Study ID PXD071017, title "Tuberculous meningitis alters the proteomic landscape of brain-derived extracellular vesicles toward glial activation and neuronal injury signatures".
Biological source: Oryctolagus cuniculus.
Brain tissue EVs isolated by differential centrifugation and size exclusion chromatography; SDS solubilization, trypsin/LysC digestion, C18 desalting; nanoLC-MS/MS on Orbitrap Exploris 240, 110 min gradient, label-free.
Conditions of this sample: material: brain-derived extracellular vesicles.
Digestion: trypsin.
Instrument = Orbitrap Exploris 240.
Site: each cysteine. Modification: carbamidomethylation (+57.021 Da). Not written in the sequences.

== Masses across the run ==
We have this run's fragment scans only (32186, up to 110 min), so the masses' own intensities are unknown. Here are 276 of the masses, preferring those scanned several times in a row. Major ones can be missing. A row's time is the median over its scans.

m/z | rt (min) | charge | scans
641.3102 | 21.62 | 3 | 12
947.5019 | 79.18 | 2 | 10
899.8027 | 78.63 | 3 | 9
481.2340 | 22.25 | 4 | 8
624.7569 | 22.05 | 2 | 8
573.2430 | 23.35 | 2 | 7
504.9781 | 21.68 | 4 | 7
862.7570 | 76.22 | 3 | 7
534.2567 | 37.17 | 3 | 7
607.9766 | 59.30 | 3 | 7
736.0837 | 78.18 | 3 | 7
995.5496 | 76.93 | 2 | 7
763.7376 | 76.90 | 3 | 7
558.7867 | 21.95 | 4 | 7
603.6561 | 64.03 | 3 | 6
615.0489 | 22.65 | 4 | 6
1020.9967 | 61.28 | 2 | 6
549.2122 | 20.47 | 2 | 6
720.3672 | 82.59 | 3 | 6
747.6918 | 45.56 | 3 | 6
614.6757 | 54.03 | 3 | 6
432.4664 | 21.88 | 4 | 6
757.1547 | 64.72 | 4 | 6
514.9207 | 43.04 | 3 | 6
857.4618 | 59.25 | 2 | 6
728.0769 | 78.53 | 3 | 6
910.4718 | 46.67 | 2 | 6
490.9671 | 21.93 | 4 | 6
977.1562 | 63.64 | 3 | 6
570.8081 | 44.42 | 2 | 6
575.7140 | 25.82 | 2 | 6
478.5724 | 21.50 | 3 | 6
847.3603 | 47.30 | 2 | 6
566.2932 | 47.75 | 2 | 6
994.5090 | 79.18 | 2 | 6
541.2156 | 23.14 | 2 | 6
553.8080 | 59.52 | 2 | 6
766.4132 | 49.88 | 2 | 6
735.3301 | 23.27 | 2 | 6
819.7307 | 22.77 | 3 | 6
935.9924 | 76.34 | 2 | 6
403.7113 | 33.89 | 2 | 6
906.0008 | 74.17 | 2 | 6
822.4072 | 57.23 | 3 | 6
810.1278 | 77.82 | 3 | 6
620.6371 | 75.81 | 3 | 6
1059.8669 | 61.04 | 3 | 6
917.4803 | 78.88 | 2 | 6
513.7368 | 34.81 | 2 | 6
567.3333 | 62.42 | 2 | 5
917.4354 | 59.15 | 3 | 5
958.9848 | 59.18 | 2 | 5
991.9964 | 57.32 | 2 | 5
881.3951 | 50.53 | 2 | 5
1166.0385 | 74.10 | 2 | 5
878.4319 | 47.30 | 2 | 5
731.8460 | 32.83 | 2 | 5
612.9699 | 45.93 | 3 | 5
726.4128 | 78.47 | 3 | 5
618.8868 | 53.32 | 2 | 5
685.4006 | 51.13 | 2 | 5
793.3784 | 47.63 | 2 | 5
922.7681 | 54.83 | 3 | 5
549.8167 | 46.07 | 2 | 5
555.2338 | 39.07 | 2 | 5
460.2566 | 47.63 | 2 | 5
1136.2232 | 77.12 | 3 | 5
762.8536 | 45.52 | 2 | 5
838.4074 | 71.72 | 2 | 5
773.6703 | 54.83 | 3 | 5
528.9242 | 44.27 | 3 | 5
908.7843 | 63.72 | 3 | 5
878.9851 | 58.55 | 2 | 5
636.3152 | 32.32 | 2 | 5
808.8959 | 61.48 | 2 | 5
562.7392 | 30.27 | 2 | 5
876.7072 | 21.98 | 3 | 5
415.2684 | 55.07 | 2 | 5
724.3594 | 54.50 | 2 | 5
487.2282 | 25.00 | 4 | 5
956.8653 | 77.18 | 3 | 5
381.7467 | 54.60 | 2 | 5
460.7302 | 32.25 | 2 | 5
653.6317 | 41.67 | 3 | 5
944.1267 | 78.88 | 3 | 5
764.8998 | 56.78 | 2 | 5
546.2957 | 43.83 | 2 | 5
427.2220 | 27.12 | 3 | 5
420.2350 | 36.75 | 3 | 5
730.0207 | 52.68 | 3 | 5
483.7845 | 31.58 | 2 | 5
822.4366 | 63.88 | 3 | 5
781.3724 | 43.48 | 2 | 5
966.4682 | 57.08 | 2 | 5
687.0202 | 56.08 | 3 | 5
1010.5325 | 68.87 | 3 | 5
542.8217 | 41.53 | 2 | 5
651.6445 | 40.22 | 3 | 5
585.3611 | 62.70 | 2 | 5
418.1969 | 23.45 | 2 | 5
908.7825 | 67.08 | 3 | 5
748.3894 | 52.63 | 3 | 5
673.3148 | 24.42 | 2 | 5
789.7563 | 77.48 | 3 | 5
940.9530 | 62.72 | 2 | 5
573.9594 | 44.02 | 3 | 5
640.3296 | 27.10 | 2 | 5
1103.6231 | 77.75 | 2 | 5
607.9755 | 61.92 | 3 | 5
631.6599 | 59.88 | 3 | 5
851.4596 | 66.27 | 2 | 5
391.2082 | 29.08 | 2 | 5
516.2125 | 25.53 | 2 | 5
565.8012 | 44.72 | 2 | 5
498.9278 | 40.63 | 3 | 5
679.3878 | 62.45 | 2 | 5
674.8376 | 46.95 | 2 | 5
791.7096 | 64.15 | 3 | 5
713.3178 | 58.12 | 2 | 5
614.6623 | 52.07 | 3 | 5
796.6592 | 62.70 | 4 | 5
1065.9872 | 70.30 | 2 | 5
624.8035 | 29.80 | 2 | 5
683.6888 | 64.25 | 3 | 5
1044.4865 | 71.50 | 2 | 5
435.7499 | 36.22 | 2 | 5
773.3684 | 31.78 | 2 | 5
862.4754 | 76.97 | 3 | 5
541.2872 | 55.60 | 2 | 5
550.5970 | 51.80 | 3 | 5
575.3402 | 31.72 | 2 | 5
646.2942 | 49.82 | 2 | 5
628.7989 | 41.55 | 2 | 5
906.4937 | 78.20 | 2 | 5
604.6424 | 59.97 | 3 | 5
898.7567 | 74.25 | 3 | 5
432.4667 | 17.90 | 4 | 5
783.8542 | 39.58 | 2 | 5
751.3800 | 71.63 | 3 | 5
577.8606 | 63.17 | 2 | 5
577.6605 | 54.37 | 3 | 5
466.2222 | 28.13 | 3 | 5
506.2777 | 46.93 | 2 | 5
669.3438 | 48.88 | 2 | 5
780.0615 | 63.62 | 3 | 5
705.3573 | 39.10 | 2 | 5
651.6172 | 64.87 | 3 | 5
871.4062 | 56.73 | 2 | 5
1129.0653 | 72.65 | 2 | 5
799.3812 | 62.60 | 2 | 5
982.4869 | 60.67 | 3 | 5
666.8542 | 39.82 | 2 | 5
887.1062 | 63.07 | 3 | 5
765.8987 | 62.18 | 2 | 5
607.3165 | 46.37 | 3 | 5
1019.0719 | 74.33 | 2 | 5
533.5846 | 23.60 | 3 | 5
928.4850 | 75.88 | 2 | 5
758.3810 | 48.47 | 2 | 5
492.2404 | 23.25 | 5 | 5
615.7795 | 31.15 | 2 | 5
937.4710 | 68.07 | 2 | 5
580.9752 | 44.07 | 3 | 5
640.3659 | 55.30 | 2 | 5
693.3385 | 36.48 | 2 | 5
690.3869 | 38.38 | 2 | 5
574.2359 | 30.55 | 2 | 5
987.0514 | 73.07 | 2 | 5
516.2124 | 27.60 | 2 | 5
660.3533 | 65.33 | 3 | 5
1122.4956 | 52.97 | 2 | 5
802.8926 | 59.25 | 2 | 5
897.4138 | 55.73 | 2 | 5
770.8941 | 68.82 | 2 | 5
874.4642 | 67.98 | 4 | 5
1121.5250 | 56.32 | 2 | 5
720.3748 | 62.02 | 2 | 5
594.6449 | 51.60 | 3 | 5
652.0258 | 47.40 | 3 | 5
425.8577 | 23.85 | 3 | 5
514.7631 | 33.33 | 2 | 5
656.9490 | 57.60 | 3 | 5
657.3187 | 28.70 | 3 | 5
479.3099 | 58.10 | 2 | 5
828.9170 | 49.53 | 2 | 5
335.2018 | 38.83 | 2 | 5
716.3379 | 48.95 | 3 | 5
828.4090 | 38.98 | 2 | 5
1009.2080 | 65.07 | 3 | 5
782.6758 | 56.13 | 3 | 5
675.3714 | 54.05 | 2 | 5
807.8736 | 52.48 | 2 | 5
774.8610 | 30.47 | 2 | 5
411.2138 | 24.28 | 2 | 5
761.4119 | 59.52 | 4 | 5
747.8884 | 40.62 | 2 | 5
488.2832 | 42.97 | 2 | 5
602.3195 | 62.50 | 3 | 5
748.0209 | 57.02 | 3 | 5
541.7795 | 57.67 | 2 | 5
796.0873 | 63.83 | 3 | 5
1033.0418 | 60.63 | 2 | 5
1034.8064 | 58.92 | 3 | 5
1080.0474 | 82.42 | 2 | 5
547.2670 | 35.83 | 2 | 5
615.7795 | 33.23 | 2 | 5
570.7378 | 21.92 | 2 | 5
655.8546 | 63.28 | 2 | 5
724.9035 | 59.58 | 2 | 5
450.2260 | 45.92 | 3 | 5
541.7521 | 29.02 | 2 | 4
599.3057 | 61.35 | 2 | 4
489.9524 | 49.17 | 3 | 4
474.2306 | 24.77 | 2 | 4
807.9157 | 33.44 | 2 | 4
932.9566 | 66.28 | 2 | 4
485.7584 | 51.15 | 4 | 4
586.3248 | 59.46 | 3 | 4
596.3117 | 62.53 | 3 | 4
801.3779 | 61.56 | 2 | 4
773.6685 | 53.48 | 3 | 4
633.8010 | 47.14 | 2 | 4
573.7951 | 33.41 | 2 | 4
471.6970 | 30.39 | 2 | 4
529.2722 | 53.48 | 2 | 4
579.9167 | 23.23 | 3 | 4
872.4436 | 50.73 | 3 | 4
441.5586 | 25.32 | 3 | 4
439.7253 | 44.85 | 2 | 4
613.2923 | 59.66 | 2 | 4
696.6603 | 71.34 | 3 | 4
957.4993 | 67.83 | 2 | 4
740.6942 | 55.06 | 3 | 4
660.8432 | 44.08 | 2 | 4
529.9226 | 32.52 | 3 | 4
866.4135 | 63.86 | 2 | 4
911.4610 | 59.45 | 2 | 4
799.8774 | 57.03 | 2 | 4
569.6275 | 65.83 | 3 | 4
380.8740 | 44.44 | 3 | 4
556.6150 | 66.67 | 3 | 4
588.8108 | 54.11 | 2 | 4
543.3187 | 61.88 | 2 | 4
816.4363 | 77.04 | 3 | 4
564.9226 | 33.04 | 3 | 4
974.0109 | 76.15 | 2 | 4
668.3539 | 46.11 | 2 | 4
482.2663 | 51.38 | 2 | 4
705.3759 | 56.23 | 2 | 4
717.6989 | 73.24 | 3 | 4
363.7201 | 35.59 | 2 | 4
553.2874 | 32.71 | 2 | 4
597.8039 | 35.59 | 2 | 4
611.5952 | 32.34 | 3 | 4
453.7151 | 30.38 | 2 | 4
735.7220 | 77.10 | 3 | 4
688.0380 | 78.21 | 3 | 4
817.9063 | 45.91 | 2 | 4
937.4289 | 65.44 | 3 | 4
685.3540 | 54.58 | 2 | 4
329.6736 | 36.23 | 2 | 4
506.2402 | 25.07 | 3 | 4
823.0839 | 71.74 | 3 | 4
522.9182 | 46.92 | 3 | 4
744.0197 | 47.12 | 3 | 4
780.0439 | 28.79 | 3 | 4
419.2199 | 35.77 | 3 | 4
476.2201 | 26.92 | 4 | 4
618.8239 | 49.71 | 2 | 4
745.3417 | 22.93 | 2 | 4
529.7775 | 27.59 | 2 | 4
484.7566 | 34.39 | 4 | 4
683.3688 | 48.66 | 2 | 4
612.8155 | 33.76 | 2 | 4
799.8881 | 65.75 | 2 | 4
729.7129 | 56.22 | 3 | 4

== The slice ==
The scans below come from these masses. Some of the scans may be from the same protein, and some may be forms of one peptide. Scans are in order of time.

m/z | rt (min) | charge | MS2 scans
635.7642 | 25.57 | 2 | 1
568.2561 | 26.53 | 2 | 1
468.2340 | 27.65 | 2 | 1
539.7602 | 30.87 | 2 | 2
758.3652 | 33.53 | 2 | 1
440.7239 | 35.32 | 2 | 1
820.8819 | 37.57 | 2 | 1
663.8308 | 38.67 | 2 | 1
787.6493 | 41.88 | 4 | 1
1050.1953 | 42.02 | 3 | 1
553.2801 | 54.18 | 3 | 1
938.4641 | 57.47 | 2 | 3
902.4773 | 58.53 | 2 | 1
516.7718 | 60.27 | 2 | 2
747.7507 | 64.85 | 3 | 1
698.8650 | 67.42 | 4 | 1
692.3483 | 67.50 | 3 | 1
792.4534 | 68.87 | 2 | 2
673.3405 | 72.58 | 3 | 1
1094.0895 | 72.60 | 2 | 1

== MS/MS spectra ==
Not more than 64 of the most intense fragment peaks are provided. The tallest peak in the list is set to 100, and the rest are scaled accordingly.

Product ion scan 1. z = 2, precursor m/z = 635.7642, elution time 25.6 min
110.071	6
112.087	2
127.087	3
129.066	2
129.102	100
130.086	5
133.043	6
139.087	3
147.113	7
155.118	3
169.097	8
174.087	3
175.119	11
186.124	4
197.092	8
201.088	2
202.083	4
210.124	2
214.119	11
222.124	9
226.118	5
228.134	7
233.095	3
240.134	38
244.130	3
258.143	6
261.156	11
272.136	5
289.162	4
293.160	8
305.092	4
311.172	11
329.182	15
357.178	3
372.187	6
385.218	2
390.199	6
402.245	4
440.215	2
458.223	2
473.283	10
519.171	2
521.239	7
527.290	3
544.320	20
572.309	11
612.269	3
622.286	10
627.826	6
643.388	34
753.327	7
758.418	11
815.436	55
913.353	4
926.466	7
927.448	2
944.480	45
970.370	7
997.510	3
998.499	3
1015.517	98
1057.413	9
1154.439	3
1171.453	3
Assignment: VNSGCMTMENK [0.99]
Source protein: Actin cross-linking family 7 (MACF1, A0A5F9DUI0)
Labelled peaks:
* 147.113 = y1
* 261.156 = y2
* 390.199 = y3
* 521.239 = y4
* 622.286 = y5
* 753.327 = y6
* 913.353 = y7
* 970.370 = y8
* 1057.413 = y9
* 1171.453 = y10
* 214.119 = b2
* 129.102 = y1-18
* 130.086 = y1-17
* 244.130 = y2-17
* 372.187 = y3-18
* 197.092 = b2-17
* 186.124 = a2
* 133.043 = imm. C(cam)

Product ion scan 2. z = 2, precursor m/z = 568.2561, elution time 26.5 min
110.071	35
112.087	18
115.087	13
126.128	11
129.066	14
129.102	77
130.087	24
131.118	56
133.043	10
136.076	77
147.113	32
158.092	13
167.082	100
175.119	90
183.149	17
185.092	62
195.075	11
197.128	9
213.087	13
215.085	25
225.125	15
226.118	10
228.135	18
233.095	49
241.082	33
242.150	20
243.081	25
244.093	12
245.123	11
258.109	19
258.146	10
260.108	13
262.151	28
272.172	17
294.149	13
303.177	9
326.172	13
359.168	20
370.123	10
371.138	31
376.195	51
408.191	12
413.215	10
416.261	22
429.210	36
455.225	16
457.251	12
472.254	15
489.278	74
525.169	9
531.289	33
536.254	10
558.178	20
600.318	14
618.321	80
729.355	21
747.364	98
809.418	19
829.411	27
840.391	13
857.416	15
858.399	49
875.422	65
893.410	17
Assignment: EMQEELNSR [0.99]
Source protein: Actin cross-linking family 7 (MACF1, A0A5F9DUI0)
Labelled peaks:
* 175.119 = y1
* 262.151 = y2
* 376.195 = y3
* 489.278 = y4
* 618.321 = y5
* 747.364 = y6
* 875.422 = y7
* 158.092 = y1-17
* 245.123 = y2-17
* 359.168 = y3-17
* 472.254 = y4-17
* 729.355 = y6-18
* 857.416 = y7-18
* 858.399 = y7-17
* 429.210 = y7-18^2+
* 243.081 = b2-18
* 371.138 = b3-18
* 233.095 = a2
* 228.135 = internal LN
* 258.109 = internal QE
* 260.108 = internal MQ
* 112.087 = imm. R-17

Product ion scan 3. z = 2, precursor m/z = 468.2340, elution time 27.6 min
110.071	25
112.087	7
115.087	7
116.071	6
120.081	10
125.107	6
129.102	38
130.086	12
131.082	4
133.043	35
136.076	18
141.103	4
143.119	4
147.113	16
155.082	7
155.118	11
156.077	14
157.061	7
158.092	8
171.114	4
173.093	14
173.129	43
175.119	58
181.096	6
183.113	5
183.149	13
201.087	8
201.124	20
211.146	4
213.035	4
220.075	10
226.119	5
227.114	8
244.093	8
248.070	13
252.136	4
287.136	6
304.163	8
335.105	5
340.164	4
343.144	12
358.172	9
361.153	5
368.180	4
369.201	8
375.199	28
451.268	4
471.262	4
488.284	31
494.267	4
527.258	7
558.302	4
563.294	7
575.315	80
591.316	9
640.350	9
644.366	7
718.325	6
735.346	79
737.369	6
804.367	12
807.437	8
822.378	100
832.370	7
Assignment: LSCSLAER [0.99]
Source protein: Actin cross-linking family 7 (MACF1, A0A5F9DUI0)
Labelled peaks:
* 175.119 = y1
* 304.163 = y2
* 375.199 = y3
* 488.284 = y4
* 575.315 = y5
* 735.346 = y6
* 368.180 = y6^2+
* 822.378 = y7
* 201.124 = b2
* 361.153 = b3
* 158.092 = y1-17
* 287.136 = y2-17
* 358.172 = y3-17
* 471.262 = y4-17
* 718.325 = y6-17
* 804.367 = y7-18
* 183.113 = b2-18
* 343.144 = b3-18
* 173.129 = a2
* 173.093 = internal AE-28
* 201.087 = internal AE
* 220.075 = internal SC-28
* 248.070 = internal SC
* 335.105 = internal SCS
* 112.087 = imm. R-17
* 133.043 = imm. C(cam)

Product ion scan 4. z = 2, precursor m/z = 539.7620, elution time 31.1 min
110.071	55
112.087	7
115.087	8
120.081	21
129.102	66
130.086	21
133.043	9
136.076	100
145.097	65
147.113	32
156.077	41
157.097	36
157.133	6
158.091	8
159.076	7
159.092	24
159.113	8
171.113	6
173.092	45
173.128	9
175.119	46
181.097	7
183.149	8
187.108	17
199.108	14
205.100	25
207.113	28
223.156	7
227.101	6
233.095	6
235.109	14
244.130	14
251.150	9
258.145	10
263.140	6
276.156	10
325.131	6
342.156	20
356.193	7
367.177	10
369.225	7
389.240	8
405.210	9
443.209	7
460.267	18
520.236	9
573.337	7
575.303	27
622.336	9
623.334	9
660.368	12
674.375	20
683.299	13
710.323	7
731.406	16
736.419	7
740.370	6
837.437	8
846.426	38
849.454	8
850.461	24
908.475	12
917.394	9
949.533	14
Assignment: TMDASLSPTR [0.90]
Source protein: Actin cross-linking family 7 (MACF1, A0A5F9DUI0)
Labelled peaks:
* 175.119 = y1
* 573.337 = y5
* 660.368 = y6
* 731.406 = y7
* 846.426 = y8
* 233.095 = b2
* 158.091 = y1-17
* 356.193 = y3-17
* 205.100 = a2
* 112.087 = imm. R-17

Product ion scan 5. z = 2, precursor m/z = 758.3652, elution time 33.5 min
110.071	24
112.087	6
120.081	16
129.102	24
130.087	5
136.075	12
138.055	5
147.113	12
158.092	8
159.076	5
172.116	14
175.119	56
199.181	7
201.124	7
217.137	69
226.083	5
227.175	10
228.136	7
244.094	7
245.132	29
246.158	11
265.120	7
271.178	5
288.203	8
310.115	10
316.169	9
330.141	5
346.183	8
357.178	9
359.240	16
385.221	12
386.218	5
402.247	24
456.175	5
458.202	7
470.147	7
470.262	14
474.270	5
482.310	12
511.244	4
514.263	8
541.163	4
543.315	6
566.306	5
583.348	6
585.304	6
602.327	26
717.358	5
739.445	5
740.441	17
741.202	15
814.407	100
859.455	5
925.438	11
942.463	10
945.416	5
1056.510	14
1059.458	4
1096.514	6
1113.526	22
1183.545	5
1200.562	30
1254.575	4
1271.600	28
Assignment: MLASGNQPDQDIAR [0.99]
Source protein: Actin cross-linking family 7 (MACF1, A0A5F9DUI0)
Labelled peaks:
* 175.119 = y1
* 246.158 = y2
* 359.240 = y3
* 474.270 = y4
* 602.327 = y5
* 717.358 = y6
* 814.407 = y7
* 942.463 = y8
* 1056.510 = y9
* 1113.526 = y10
* 1200.562 = y11
* 1271.600 = y12
* 245.132 = b2
* 316.169 = b3
* 158.092 = y1-17
* 585.304 = y5-17
* 925.438 = y8-17
* 1183.545 = y11-17
* 1254.575 = y12-17
* 217.137 = a2
* 159.076 = internal AS
* 244.094 = internal DQ
* 330.141 = internal ASGN
* 357.178 = internal QDI
* 456.175 = internal PDQD
* 112.087 = imm. R-17

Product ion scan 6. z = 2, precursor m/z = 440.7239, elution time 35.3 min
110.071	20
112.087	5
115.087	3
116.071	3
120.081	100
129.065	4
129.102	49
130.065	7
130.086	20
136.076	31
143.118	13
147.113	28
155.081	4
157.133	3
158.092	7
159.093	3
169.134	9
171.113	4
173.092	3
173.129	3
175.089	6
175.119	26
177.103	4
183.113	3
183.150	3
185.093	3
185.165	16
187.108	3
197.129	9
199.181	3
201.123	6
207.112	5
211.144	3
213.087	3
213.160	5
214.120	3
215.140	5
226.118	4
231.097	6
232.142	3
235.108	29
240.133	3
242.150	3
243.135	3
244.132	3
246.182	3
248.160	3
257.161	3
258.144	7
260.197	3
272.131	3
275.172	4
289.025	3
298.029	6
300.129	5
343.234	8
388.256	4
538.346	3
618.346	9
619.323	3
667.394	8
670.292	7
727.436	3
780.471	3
Assignment: DFTELQK [0.90]
Source protein: Actin cross-linking family 7 (MACF1, A0A5F9DUI0)
Labelled peaks:
* 147.113 = y1
* 275.172 = y2
* 388.256 = y3
* 618.346 = y5
* 129.102 = y1-18
* 130.086 = y1-17
* 257.161 = y2-18
* 258.144 = y2-17
* 235.108 = a2
* 120.081 = imm. F

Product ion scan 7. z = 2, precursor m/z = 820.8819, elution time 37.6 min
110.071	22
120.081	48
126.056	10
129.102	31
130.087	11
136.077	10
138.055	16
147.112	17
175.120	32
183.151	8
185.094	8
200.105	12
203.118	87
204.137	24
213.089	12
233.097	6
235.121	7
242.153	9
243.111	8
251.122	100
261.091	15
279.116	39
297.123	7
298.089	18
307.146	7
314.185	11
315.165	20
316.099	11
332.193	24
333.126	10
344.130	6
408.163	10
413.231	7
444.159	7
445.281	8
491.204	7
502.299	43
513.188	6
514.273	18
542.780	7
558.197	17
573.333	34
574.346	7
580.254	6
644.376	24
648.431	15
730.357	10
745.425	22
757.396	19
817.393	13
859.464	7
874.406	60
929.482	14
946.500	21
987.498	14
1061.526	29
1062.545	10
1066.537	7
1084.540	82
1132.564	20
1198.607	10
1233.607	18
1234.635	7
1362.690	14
Assignment: FMETADSNTAAGLQGK [0.99]
Source protein: Actin cross-linking family 7 (MACF1, A0A5F9DUI0)
Labelled peaks:
* 147.112 = y1
* 204.137 = y2
* 332.193 = y3
* 445.281 = y4
* 502.299 = y5
* 573.333 = y6
* 644.376 = y7
* 745.425 = y8
* 859.464 = y9
* 946.500 = y10
* 1061.526 = y11
* 1132.564 = y12
* 1233.607 = y13
* 279.116 = b2
* 408.163 = b3
* 580.254 = b5
* 129.102 = y1-18
* 130.087 = y1-17
* 314.185 = y3-18
* 315.165 = y3-17
* 929.482 = y10-17
* 491.204 = b4-18
* 251.122 = a2
* 200.105 = internal AAG
* 233.097 = internal ME-28
* 242.153 = internal LQ
* 261.091 = internal ME
* 120.081 = imm. F

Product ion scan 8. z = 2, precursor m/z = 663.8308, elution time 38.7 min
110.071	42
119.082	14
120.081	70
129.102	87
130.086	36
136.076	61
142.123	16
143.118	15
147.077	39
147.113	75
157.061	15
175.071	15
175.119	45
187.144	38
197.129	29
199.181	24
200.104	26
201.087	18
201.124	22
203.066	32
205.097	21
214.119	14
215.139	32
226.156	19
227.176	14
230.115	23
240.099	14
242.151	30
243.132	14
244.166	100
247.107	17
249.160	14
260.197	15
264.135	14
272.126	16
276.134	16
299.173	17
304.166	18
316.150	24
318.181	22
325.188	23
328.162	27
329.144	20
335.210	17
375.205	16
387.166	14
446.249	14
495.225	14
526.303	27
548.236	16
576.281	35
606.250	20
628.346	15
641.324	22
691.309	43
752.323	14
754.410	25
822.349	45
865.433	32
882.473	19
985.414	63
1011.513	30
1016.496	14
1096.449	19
Assignment: SDLEQLDHEIK [0.99]
Source protein: Actin cross-linking family 7 (MACF1, A0A5F9DUI0)
Labelled peaks:
* 147.113 = y1
* 260.197 = y2
* 526.303 = y4
* 641.324 = y5
* 754.410 = y6
* 882.473 = y7
* 1011.513 = y8
* 203.066 = b2
* 316.150 = b3
* 129.102 = y1-18
* 130.086 = y1-17
* 865.433 = y7-17
* 175.071 = a2
* 110.071 = imm. H
Looks chimeric with: LTQYMDGSGMPK [z=2] - b2 215.139, y2 244.166, y3 375.205, y6 576.281, y7 691.309, y8 822.349, y9 985.414

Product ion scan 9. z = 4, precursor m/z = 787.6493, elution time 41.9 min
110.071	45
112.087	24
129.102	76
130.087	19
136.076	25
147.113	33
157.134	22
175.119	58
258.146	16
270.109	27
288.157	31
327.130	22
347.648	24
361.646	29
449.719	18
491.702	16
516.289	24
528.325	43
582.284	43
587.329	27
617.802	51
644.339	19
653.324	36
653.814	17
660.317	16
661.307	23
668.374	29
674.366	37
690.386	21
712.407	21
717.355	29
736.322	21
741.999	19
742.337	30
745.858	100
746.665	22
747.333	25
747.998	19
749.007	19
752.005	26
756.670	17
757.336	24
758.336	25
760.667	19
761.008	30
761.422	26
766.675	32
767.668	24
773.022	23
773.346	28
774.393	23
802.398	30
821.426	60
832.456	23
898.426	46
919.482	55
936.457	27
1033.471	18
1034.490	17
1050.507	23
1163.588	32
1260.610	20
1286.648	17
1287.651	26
Assignment: RQQHEQLNEAAQGIVTGPGDVSAATSQVQK [0.90]
Source protein: Actin cross-linking family 7 (MACF1, A0A5F9DUI0)
Labelled peaks:
* 147.113 = y1
* 690.386 = y6
* 761.422 = y7
* 832.456 = y8
* 919.482 = y9
* 1287.651 = y13
* 644.339 = y13^2+
* 582.284 = b9^2+
* 617.802 = b10^2+
* 653.324 = b11^2+
* 717.355 = b12^2+
* 745.858 = b13^2+
* 802.398 = b14^2+
* 129.102 = y1-18
* 130.087 = y1-17
* 258.146 = y2-17
* 661.307 = b5-18
* 270.109 = internal PGD
* 327.130 = internal GPGD
* 110.071 = imm. H
* 112.087 = imm. R-17

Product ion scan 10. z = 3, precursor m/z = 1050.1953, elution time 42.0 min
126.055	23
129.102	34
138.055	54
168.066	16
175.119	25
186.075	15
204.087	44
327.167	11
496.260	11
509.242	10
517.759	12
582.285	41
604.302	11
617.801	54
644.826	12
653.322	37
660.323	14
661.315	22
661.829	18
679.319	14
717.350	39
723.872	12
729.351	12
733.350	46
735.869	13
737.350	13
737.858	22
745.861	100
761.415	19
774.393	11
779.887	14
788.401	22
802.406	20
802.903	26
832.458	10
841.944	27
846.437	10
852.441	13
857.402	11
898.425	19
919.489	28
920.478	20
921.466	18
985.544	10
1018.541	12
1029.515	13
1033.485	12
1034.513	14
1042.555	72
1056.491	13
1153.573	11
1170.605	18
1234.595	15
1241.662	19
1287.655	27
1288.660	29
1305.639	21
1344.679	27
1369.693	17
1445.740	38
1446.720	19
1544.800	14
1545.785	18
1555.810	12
Assignment: RQQHEQLNEAAQGIVTGPGDVSAATSQVQK picked at isotope +1 [0.99]
Source protein: Actin cross-linking family 7 (MACF1, A0A5F9DUI0)
Labelled peaks:
* 761.415 = y7
* 832.458 = y8
* 919.489 = y9
* 1018.541 = y10
* 1287.655 = y13
* 1344.679 = y14
* 1445.740 = y15
* 1544.800 = y16
* 679.319 = b5
* 920.478 = b7
* 1034.513 = b8
* 517.759 = b8^2+
* 582.285 = b9^2+
* 1234.595 = b10
* 617.801 = b10^2+
* 1305.639 = b11
* 653.322 = b11^2+
* 717.350 = b12^2+
* 745.861 = b13^2+
* 802.406 = b14^2+
* 129.102 = y1-18
* 661.315 = b5-18
* 509.242 = b8-17^2+
* 737.350 = b13-17^2+
* 737.858 = b13-17^2+ 13C
* 802.903 = b14^2+ 13C
* 1288.660 = y13 13C

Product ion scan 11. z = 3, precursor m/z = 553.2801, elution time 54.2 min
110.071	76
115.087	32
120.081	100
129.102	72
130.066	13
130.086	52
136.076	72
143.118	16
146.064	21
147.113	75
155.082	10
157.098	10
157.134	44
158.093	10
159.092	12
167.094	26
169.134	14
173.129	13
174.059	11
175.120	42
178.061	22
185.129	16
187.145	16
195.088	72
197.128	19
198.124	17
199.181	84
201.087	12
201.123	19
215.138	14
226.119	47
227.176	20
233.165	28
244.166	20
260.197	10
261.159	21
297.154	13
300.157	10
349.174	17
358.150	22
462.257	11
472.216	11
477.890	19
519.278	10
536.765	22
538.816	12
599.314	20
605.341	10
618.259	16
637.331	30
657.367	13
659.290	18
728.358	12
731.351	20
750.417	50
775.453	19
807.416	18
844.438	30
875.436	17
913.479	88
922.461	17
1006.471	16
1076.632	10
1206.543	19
Assignment: LLPQAEMFEHLSDK [0.99]
Source protein: Actin cross-linking family 7 (MACF1, A0A5F9DUI0)
Labelled peaks:
* 147.113 = y1
* 349.174 = y3
* 462.257 = y4
* 599.314 = y5
* 300.157 = y5^2+
* 728.358 = y6
* 875.436 = y7
* 1006.471 = y8
* 1206.543 = y10
* 477.890 = y12^3+
* 227.176 = b2
* 129.102 = y1-18
* 130.086 = y1-17
* 659.290 = y11-17^2+
* 199.181 = a2
* 297.154 = internal PQA
* 110.071 = imm. H
* 120.081 = imm. F

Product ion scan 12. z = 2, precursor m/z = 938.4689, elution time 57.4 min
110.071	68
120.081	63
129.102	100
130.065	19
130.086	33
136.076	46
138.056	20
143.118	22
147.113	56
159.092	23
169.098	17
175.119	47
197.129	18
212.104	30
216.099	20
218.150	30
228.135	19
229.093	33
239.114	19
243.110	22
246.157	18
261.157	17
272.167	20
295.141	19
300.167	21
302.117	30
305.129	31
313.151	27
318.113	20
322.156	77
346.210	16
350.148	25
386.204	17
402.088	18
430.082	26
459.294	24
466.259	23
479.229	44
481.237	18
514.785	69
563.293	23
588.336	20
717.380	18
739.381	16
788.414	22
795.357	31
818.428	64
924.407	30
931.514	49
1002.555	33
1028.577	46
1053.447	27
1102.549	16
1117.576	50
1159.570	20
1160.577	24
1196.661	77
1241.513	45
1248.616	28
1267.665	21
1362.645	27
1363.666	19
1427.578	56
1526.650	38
Assignment: TGINQNMDAITEELQAK [0.90]
Source protein: Actin cross-linking family 7 (MACF1, A0A5F9DUI0)
Labelled peaks:
* 147.113 = y1
* 218.150 = y2
* 346.210 = y3
* 459.294 = y4
* 588.336 = y5
* 717.380 = y6
* 818.428 = y7
* 931.514 = y8
* 466.259 = y8^2+
* 1002.555 = y9
* 1117.576 = y10
* 1248.616 = y11
* 386.204 = b4
* 129.102 = y1-18
* 130.086 = y1-17
* 318.113 = internal MDA

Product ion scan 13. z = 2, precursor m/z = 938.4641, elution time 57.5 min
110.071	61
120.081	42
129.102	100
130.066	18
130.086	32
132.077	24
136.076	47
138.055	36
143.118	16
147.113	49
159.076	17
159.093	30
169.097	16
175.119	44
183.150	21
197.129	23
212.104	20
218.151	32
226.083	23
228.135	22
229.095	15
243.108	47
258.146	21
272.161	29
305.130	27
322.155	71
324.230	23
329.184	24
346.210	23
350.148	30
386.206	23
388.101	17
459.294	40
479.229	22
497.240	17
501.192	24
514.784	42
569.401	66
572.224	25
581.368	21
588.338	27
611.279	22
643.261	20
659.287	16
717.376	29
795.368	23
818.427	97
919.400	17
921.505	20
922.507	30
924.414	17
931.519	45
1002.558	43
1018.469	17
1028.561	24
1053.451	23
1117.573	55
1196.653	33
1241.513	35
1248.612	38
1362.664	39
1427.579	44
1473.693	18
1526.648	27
Same precursor as scan 12 and at about the same time. Shared peaks include scan 12's y4, y5, y6, y7, y8, y9, y10 and y11.
Assignment: TGINQNMDAITEELQAK [0.99]
Source protein: Actin cross-linking family 7 (MACF1, A0A5F9DUI0)
Labelled peaks:
* 147.113 = y1
* 218.151 = y2
* 346.210 = y3
* 459.294 = y4
* 588.338 = y5
* 717.376 = y6
* 818.427 = y7
* 931.519 = y8
* 1002.558 = y9
* 1117.573 = y10
* 1248.612 = y11
* 1362.664 = y12
* 159.076 = b2
* 272.161 = b3
* 386.206 = b4
* 129.102 = y1-18
* 130.086 = y1-17
* 329.184 = y3-17
* 1473.693 = y13-17
* 497.240 = b5-17
* 611.279 = b6-17

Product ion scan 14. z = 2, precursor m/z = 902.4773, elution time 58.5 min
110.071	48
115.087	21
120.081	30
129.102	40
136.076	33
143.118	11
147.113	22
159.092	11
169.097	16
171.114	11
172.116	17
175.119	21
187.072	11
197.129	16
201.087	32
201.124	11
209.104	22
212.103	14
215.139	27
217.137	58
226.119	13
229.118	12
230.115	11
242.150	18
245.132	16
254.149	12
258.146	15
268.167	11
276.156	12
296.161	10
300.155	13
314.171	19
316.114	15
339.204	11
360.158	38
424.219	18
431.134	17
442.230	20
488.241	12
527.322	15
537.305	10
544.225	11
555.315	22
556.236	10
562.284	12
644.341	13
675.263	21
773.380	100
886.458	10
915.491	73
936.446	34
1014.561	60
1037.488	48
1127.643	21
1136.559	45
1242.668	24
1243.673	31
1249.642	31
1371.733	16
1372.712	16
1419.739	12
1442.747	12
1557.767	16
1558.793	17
Assignment: EALAGLLVTYPNSQEAK [0.98]
Source protein: Actin cross-linking family 7 (MACF1, A0A5F9DUI0)
Labelled peaks:
* 147.113 = y1
* 562.284 = y5
* 773.380 = y7
* 936.446 = y8
* 1037.488 = y9
* 1136.559 = y10
* 1249.642 = y11
* 1419.739 = y13
* 201.087 = b2
* 314.171 = b3
* 442.230 = b5
* 555.315 = b6
* 1242.668 = b12
* 129.102 = y1-18
* 201.124 = y2-17
* 296.161 = b3-18
* 424.219 = b5-18
* 537.305 = b6-18
* 527.322 = a6
* 242.150 = internal LAG
* 556.236 = internal PNSQE
* 136.076 = imm. Y
* 1243.673 = b12 13C

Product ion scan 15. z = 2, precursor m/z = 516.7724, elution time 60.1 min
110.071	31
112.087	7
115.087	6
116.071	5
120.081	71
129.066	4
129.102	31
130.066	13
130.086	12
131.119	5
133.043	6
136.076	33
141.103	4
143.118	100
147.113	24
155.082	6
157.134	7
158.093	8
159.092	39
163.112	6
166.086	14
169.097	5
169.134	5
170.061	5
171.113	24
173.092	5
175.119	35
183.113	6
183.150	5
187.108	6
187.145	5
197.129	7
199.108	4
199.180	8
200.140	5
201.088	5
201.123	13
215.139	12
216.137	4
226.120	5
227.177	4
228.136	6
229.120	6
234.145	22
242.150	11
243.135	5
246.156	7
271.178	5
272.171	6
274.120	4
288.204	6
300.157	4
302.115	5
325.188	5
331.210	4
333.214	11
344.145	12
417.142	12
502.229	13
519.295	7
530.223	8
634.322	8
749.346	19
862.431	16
Assignment: GLLDDWVSK [0.99]
Source protein: Actin cross-linking family 7 (MACF1, A0A5F9DUI0)
Labelled peaks:
* 147.113 = y1
* 234.145 = y2
* 333.214 = y3
* 519.295 = y4
* 634.322 = y5
* 749.346 = y6
* 862.431 = y7
* 171.113 = b2
* 129.102 = y1-18
* 130.086 = y1-17
* 216.137 = y2-18
* 143.118 = a2
* 344.145 = internal LDD
* 417.142 = internal DDW
* 530.223 = internal LDDW
* 159.092 = imm. W

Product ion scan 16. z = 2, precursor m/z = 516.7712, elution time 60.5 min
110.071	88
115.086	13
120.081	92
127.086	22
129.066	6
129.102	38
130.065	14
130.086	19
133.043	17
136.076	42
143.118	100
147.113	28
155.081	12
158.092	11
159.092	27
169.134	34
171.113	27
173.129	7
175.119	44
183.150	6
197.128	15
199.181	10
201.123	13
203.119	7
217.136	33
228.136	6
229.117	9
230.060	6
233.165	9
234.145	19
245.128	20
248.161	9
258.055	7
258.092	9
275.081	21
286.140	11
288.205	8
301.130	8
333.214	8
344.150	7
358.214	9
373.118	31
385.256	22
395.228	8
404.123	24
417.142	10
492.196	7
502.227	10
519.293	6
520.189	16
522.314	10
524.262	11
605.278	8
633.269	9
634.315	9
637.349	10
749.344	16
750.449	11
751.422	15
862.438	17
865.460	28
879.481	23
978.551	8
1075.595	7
Same precursor as scan 15 and at about the same time. Recurring here: that scan's b2, y1, y2, y3, y4, y5, y6 and y7.
Assignment: GLLDDWVSK [0.99]
Source protein: Actin cross-linking family 7 (MACF1, A0A5F9DUI0)
Labelled peaks:
* 147.113 = y1
* 234.145 = y2
* 333.214 = y3
* 519.293 = y4
* 634.315 = y5
* 749.344 = y6
* 862.438 = y7
* 171.113 = b2
* 129.102 = y1-18
* 130.086 = y1-17
* 143.118 = a2
* 417.142 = internal DDW
* 159.092 = imm. W

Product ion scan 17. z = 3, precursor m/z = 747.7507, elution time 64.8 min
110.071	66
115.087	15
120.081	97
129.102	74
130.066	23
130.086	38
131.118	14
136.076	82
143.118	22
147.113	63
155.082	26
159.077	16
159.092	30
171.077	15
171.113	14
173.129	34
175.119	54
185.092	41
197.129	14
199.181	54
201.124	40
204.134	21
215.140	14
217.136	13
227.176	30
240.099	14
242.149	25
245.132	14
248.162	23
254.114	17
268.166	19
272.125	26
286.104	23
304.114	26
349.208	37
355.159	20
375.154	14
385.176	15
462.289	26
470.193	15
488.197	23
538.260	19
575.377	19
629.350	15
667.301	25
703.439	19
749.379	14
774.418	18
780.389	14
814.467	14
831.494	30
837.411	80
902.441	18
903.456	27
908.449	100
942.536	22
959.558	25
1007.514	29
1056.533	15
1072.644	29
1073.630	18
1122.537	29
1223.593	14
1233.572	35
Assignment: LLSDTVASDPGILQQQLLTTK [0.99]
Source protein: Actin cross-linking family 7 (MACF1, A0A5F9DUI0)
Labelled peaks:
* 147.113 = y1
* 248.162 = y2
* 349.208 = y3
* 462.289 = y4
* 575.377 = y5
* 703.439 = y6
* 831.494 = y7
* 959.558 = y8
* 1072.644 = y9
* 227.176 = b2
* 629.350 = b6
* 902.441 = b9
* 1056.533 = b11
* 129.102 = y1-18
* 130.086 = y1-17
* 814.467 = y7-17
* 942.536 = y8-17
* 199.181 = a2
* 268.166 = internal PGI
* 286.104 = internal SDT-18
* 304.114 = internal SDT

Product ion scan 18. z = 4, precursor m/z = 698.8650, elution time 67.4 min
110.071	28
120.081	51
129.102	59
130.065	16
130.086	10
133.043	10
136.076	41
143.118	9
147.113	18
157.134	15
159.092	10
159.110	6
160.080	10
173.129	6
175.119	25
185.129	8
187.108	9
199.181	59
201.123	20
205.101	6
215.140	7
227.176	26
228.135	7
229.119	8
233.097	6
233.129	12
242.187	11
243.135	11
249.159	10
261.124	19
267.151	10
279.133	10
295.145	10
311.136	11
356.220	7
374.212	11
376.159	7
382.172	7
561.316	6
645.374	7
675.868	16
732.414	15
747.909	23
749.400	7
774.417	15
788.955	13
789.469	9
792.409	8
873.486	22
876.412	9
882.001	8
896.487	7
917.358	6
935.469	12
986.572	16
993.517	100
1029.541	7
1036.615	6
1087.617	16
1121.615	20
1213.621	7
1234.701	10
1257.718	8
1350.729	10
Assignment: EAQALCDELSVLIGEQYLKDELKK [0.90]
Source protein: Actin cross-linking family 7 (MACF1, A0A5F9DUI0)
Labelled peaks:
* 147.113 = y1
* 1036.615 = y8
* 1350.729 = y11
* 675.868 = y11^2+
* 732.414 = y12^2+
* 788.955 = y13^2+
* 882.001 = y15^2+
* 917.358 = b8
* 129.102 = y1-18
* 130.086 = y1-17
* 873.486 = y15-17^2+
* 311.136 = b3-18
* 382.172 = b4-18
* 133.043 = imm. C(cam)
* 136.076 = imm. Y
Looks chimeric with: LLEMDPYLKPFAVEFQR [z=3] - y1 175.119, b2 227.176, b3 356.220, y6 749.400, y8 993.517, y9 1121.615, y10 1234.701

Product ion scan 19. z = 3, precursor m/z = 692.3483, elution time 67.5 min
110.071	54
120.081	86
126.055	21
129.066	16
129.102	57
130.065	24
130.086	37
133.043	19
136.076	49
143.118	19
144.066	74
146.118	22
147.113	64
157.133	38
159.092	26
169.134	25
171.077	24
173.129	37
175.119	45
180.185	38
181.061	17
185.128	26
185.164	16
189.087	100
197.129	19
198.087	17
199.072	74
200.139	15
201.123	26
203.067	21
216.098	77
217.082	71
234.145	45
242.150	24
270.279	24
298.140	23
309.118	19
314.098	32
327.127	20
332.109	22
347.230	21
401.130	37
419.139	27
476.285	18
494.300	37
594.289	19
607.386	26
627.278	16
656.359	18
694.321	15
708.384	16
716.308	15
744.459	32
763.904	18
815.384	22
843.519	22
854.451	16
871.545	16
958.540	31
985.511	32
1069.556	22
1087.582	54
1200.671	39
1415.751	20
Assignment: DTDSLQSQIEDVHLFLSK [0.99]
Source protein: Actin cross-linking family 7 (MACF1, A0A5F9DUI0)
Labelled peaks:
* 147.113 = y1
* 234.145 = y2
* 347.230 = y3
* 494.300 = y4
* 607.386 = y5
* 843.519 = y7
* 958.540 = y8
* 1087.582 = y9
* 1200.671 = y10
* 1415.751 = y12
* 708.384 = y12^2+
* 217.082 = b2
* 332.109 = b3
* 419.139 = b4
* 129.102 = y1-18
* 130.086 = y1-17
* 476.285 = y4-18
* 1069.556 = y9-18
* 656.359 = y11-17^2+
* 763.904 = y13-17^2+
* 199.072 = b2-18
* 314.098 = b3-18
* 401.130 = b4-18
* 189.087 = a2
* 173.129 = internal SL-28
* 198.087 = internal QS-18
* 201.123 = internal SL
* 203.067 = internal DS
* 216.098 = internal QS
* 242.150 = internal LQ
* 110.071 = imm. H
* 120.081 = imm. F

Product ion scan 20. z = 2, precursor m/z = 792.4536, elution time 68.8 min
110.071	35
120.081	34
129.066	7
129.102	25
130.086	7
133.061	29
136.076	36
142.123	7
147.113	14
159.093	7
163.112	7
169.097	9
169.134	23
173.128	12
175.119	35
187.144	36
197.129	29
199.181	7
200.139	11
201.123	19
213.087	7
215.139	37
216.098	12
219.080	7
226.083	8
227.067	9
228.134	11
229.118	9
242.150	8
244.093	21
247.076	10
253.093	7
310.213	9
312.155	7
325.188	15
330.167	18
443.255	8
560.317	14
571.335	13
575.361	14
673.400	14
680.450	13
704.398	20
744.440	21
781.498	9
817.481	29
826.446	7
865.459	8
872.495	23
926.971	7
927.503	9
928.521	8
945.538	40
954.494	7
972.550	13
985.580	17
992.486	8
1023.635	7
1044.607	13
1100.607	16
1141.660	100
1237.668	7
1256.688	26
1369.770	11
Assignment: ITLDPVQLESSLLR [0.99]
Source protein: Actin cross-linking family 7 (MACF1, A0A5F9DUI0)
Labelled peaks:
* 175.119 = y1
* 704.398 = y6
* 817.481 = y7
* 945.538 = y8
* 1044.607 = y9
* 1141.660 = y10
* 571.335 = y10^2+
* 1256.688 = y11
* 1369.770 = y12
* 215.139 = b2
* 443.255 = b4
* 928.521 = y8-17
* 197.129 = b2-18
* 310.213 = b3-18
* 187.144 = a2
* 173.128 = internal SL-28
* 200.139 = internal VQ-28
* 201.123 = internal SL
* 213.087 = internal DP
* 228.134 = internal VQ
* 229.118 = internal LD
* 242.150 = internal QL
* 312.155 = internal DPV
* 325.188 = internal PVQ
* 330.167 = internal TLD

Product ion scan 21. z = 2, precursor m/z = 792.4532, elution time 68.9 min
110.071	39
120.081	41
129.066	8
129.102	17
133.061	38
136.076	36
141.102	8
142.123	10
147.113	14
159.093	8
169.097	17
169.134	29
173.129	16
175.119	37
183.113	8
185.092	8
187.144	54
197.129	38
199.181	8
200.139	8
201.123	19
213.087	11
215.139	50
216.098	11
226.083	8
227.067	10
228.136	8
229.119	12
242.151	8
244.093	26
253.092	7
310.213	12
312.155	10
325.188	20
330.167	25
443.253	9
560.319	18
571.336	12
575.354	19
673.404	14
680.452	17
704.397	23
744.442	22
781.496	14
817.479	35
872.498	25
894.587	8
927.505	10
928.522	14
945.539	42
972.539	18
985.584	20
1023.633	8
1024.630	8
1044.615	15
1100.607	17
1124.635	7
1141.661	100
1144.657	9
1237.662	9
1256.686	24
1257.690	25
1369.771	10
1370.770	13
The same precursor as scan 20 and at about the same time. Recurring here: scan 20's y6, y7, y8, y9, y10, y10^2+, y11 and y12.
Assignment: ITLDPVQLESSLLR [0.99]
Source protein: Actin cross-linking family 7 (MACF1, A0A5F9DUI0)
Labelled peaks:
* 175.119 = y1
* 575.354 = y5
* 704.397 = y6
* 817.479 = y7
* 945.539 = y8
* 1044.615 = y9
* 1141.661 = y10
* 571.336 = y10^2+
* 1256.686 = y11
* 1369.771 = y12
* 215.139 = b2
* 443.253 = b4
* 928.522 = y8-17
* 1124.635 = y10-17
* 197.129 = b2-18
* 310.213 = b3-18
* 187.144 = a2
* 173.129 = internal SL-28
* 183.113 = internal SL-18
* 185.092 = internal DP-28
* 200.139 = internal VQ-28
* 201.123 = internal SL
* 213.087 = internal DP
* 228.136 = internal VQ
* 229.119 = internal LD
* 242.151 = internal QL
* 312.155 = internal DPV
* 325.188 = internal PVQ
* 330.167 = internal TLD
* 1257.690 = y11 13C
* 1370.770 = y12 13C

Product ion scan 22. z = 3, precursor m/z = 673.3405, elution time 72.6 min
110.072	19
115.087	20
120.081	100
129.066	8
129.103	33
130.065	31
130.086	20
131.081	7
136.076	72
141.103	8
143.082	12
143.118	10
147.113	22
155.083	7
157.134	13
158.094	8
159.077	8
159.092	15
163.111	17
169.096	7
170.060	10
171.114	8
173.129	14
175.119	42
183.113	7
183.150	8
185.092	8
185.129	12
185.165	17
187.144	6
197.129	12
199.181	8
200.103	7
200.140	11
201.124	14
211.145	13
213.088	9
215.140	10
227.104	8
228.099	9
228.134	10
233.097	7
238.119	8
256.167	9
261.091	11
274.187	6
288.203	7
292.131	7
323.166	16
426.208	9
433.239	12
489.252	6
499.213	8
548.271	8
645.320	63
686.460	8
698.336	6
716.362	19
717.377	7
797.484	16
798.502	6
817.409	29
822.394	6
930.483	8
Assignment: GTSLENLIMEITAPDSQAK [0.90]
Source protein: Actin cross-linking family 7 (MACF1, A0A5F9DUI0)
Labelled peaks:
* 147.113 = y1
* 433.239 = y4
* 548.271 = y5
* 645.320 = y6
* 323.166 = y6^2+
* 716.362 = y7
* 817.409 = y8
* 930.483 = y9
* 159.077 = b2
* 129.103 = y1-18
* 130.086 = y1-17
* 200.140 = y2-18
* 201.124 = y2-17
* 228.099 = b3-18
* 698.336 = b7-17
* 131.081 = a2
* 499.213 = internal PDSQA

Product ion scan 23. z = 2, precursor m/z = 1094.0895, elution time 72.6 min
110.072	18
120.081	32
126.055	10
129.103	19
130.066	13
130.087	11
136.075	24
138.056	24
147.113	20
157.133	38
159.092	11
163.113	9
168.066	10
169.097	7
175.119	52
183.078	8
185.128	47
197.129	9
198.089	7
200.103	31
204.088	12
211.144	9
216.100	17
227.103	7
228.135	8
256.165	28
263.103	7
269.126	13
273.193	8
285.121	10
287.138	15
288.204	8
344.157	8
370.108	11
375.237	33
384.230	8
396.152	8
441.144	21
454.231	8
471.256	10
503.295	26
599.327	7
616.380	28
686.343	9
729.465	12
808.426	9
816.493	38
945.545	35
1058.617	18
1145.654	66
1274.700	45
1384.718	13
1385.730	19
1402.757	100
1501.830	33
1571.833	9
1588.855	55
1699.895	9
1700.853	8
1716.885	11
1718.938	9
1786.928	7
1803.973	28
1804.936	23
Assignment: AIAQSQSVQESLESLLQSIR [0.99]
Source protein: Actin cross-linking family 7 (MACF1, A0A5F9DUI0)
Labelled peaks:
* 175.119 = y1
* 288.204 = y2
* 375.237 = y3
* 503.295 = y4
* 616.380 = y5
* 729.465 = y6
* 816.493 = y7
* 945.545 = y8
* 1058.617 = y9
* 1145.654 = y10
* 1274.700 = y11
* 1402.757 = y12
* 1501.830 = y13
* 1588.855 = y14
* 1803.973 = y16
* 185.128 = b2
* 256.165 = b3
* 384.230 = b4
* 471.256 = b5
* 686.343 = b7
* 1385.730 = y12-17
* 1571.833 = y14-17
* 1699.895 = y15-17
* 1786.928 = y16-17
* 454.231 = b5-17
* 157.133 = a2
* 198.089 = internal QS-18
* 200.103 = internal AQ
* 216.100 = internal QS
* 228.135 = internal VQ
* 269.126 = internal AQS-18
* 287.138 = internal AQS
* 344.157 = internal QSQ

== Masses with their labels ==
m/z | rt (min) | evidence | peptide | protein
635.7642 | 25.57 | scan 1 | VNSGCMTMENK | MACF1
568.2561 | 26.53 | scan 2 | EMQEELNSR | MACF1
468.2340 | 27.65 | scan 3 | LSCSLAER | MACF1
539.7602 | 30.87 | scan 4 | TMDASLSPTR | MACF1
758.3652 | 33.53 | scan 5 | MLASGNQPDQDIAR | MACF1
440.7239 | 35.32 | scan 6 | DFTELQK | MACF1
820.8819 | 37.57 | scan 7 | FMETADSNTAAGLQGK | MACF1
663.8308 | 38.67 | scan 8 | SDLEQLDHEIK | MACF1
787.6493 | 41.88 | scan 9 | RQQHEQLNEAAQGIVTGPGDVSAATSQVQK | MACF1
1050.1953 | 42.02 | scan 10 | RQQHEQLNEAAQGIVTGPGDVSAATSQVQK picked at isotope +1 | MACF1
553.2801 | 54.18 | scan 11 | LLPQAEMFEHLSDK | MACF1
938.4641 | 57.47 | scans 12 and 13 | TGINQNMDAITEELQAK | MACF1
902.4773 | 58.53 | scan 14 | EALAGLLVTYPNSQEAK | MACF1
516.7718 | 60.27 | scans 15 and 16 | GLLDDWVSK | MACF1
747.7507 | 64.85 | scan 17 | LLSDTVASDPGILQQQLLTTK | MACF1
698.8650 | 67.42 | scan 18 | EAQALCDELSVLIGEQYLKDELKK | MACF1
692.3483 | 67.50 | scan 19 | DTDSLQSQIEDVHLFLSK | MACF1
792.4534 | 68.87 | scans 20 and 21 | ITLDPVQLESSLLR | MACF1
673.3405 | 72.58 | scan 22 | GTSLENLIMEITAPDSQAK | MACF1
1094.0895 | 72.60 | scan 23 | AIAQSQSVQESLESLLQSIR | MACF1

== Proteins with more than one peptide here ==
- Scans 1, 2, 3, 4, 5, 6, 7, 8, 9, 10, 11, 12, 13, 14, 15, 16, 17, 18, 19, 20, 21, 22 and 23: 19 peptides of Actin cross-linking family 7 (MACF1, A0A5F9DUI0). These scans cover residues 4047-4067, 4118-4125, 4132-4151, 4201-4216, 4241-4254, 4265-4278, 4329-4335, 4393-4401, 4412-4430, 4512-4521, 4551-4567, 4571-4579, 4653-4682, 4758-4792, 4958-4971, 5012-5028, 5134-5144 and 5178-5195 of its 7577 residues.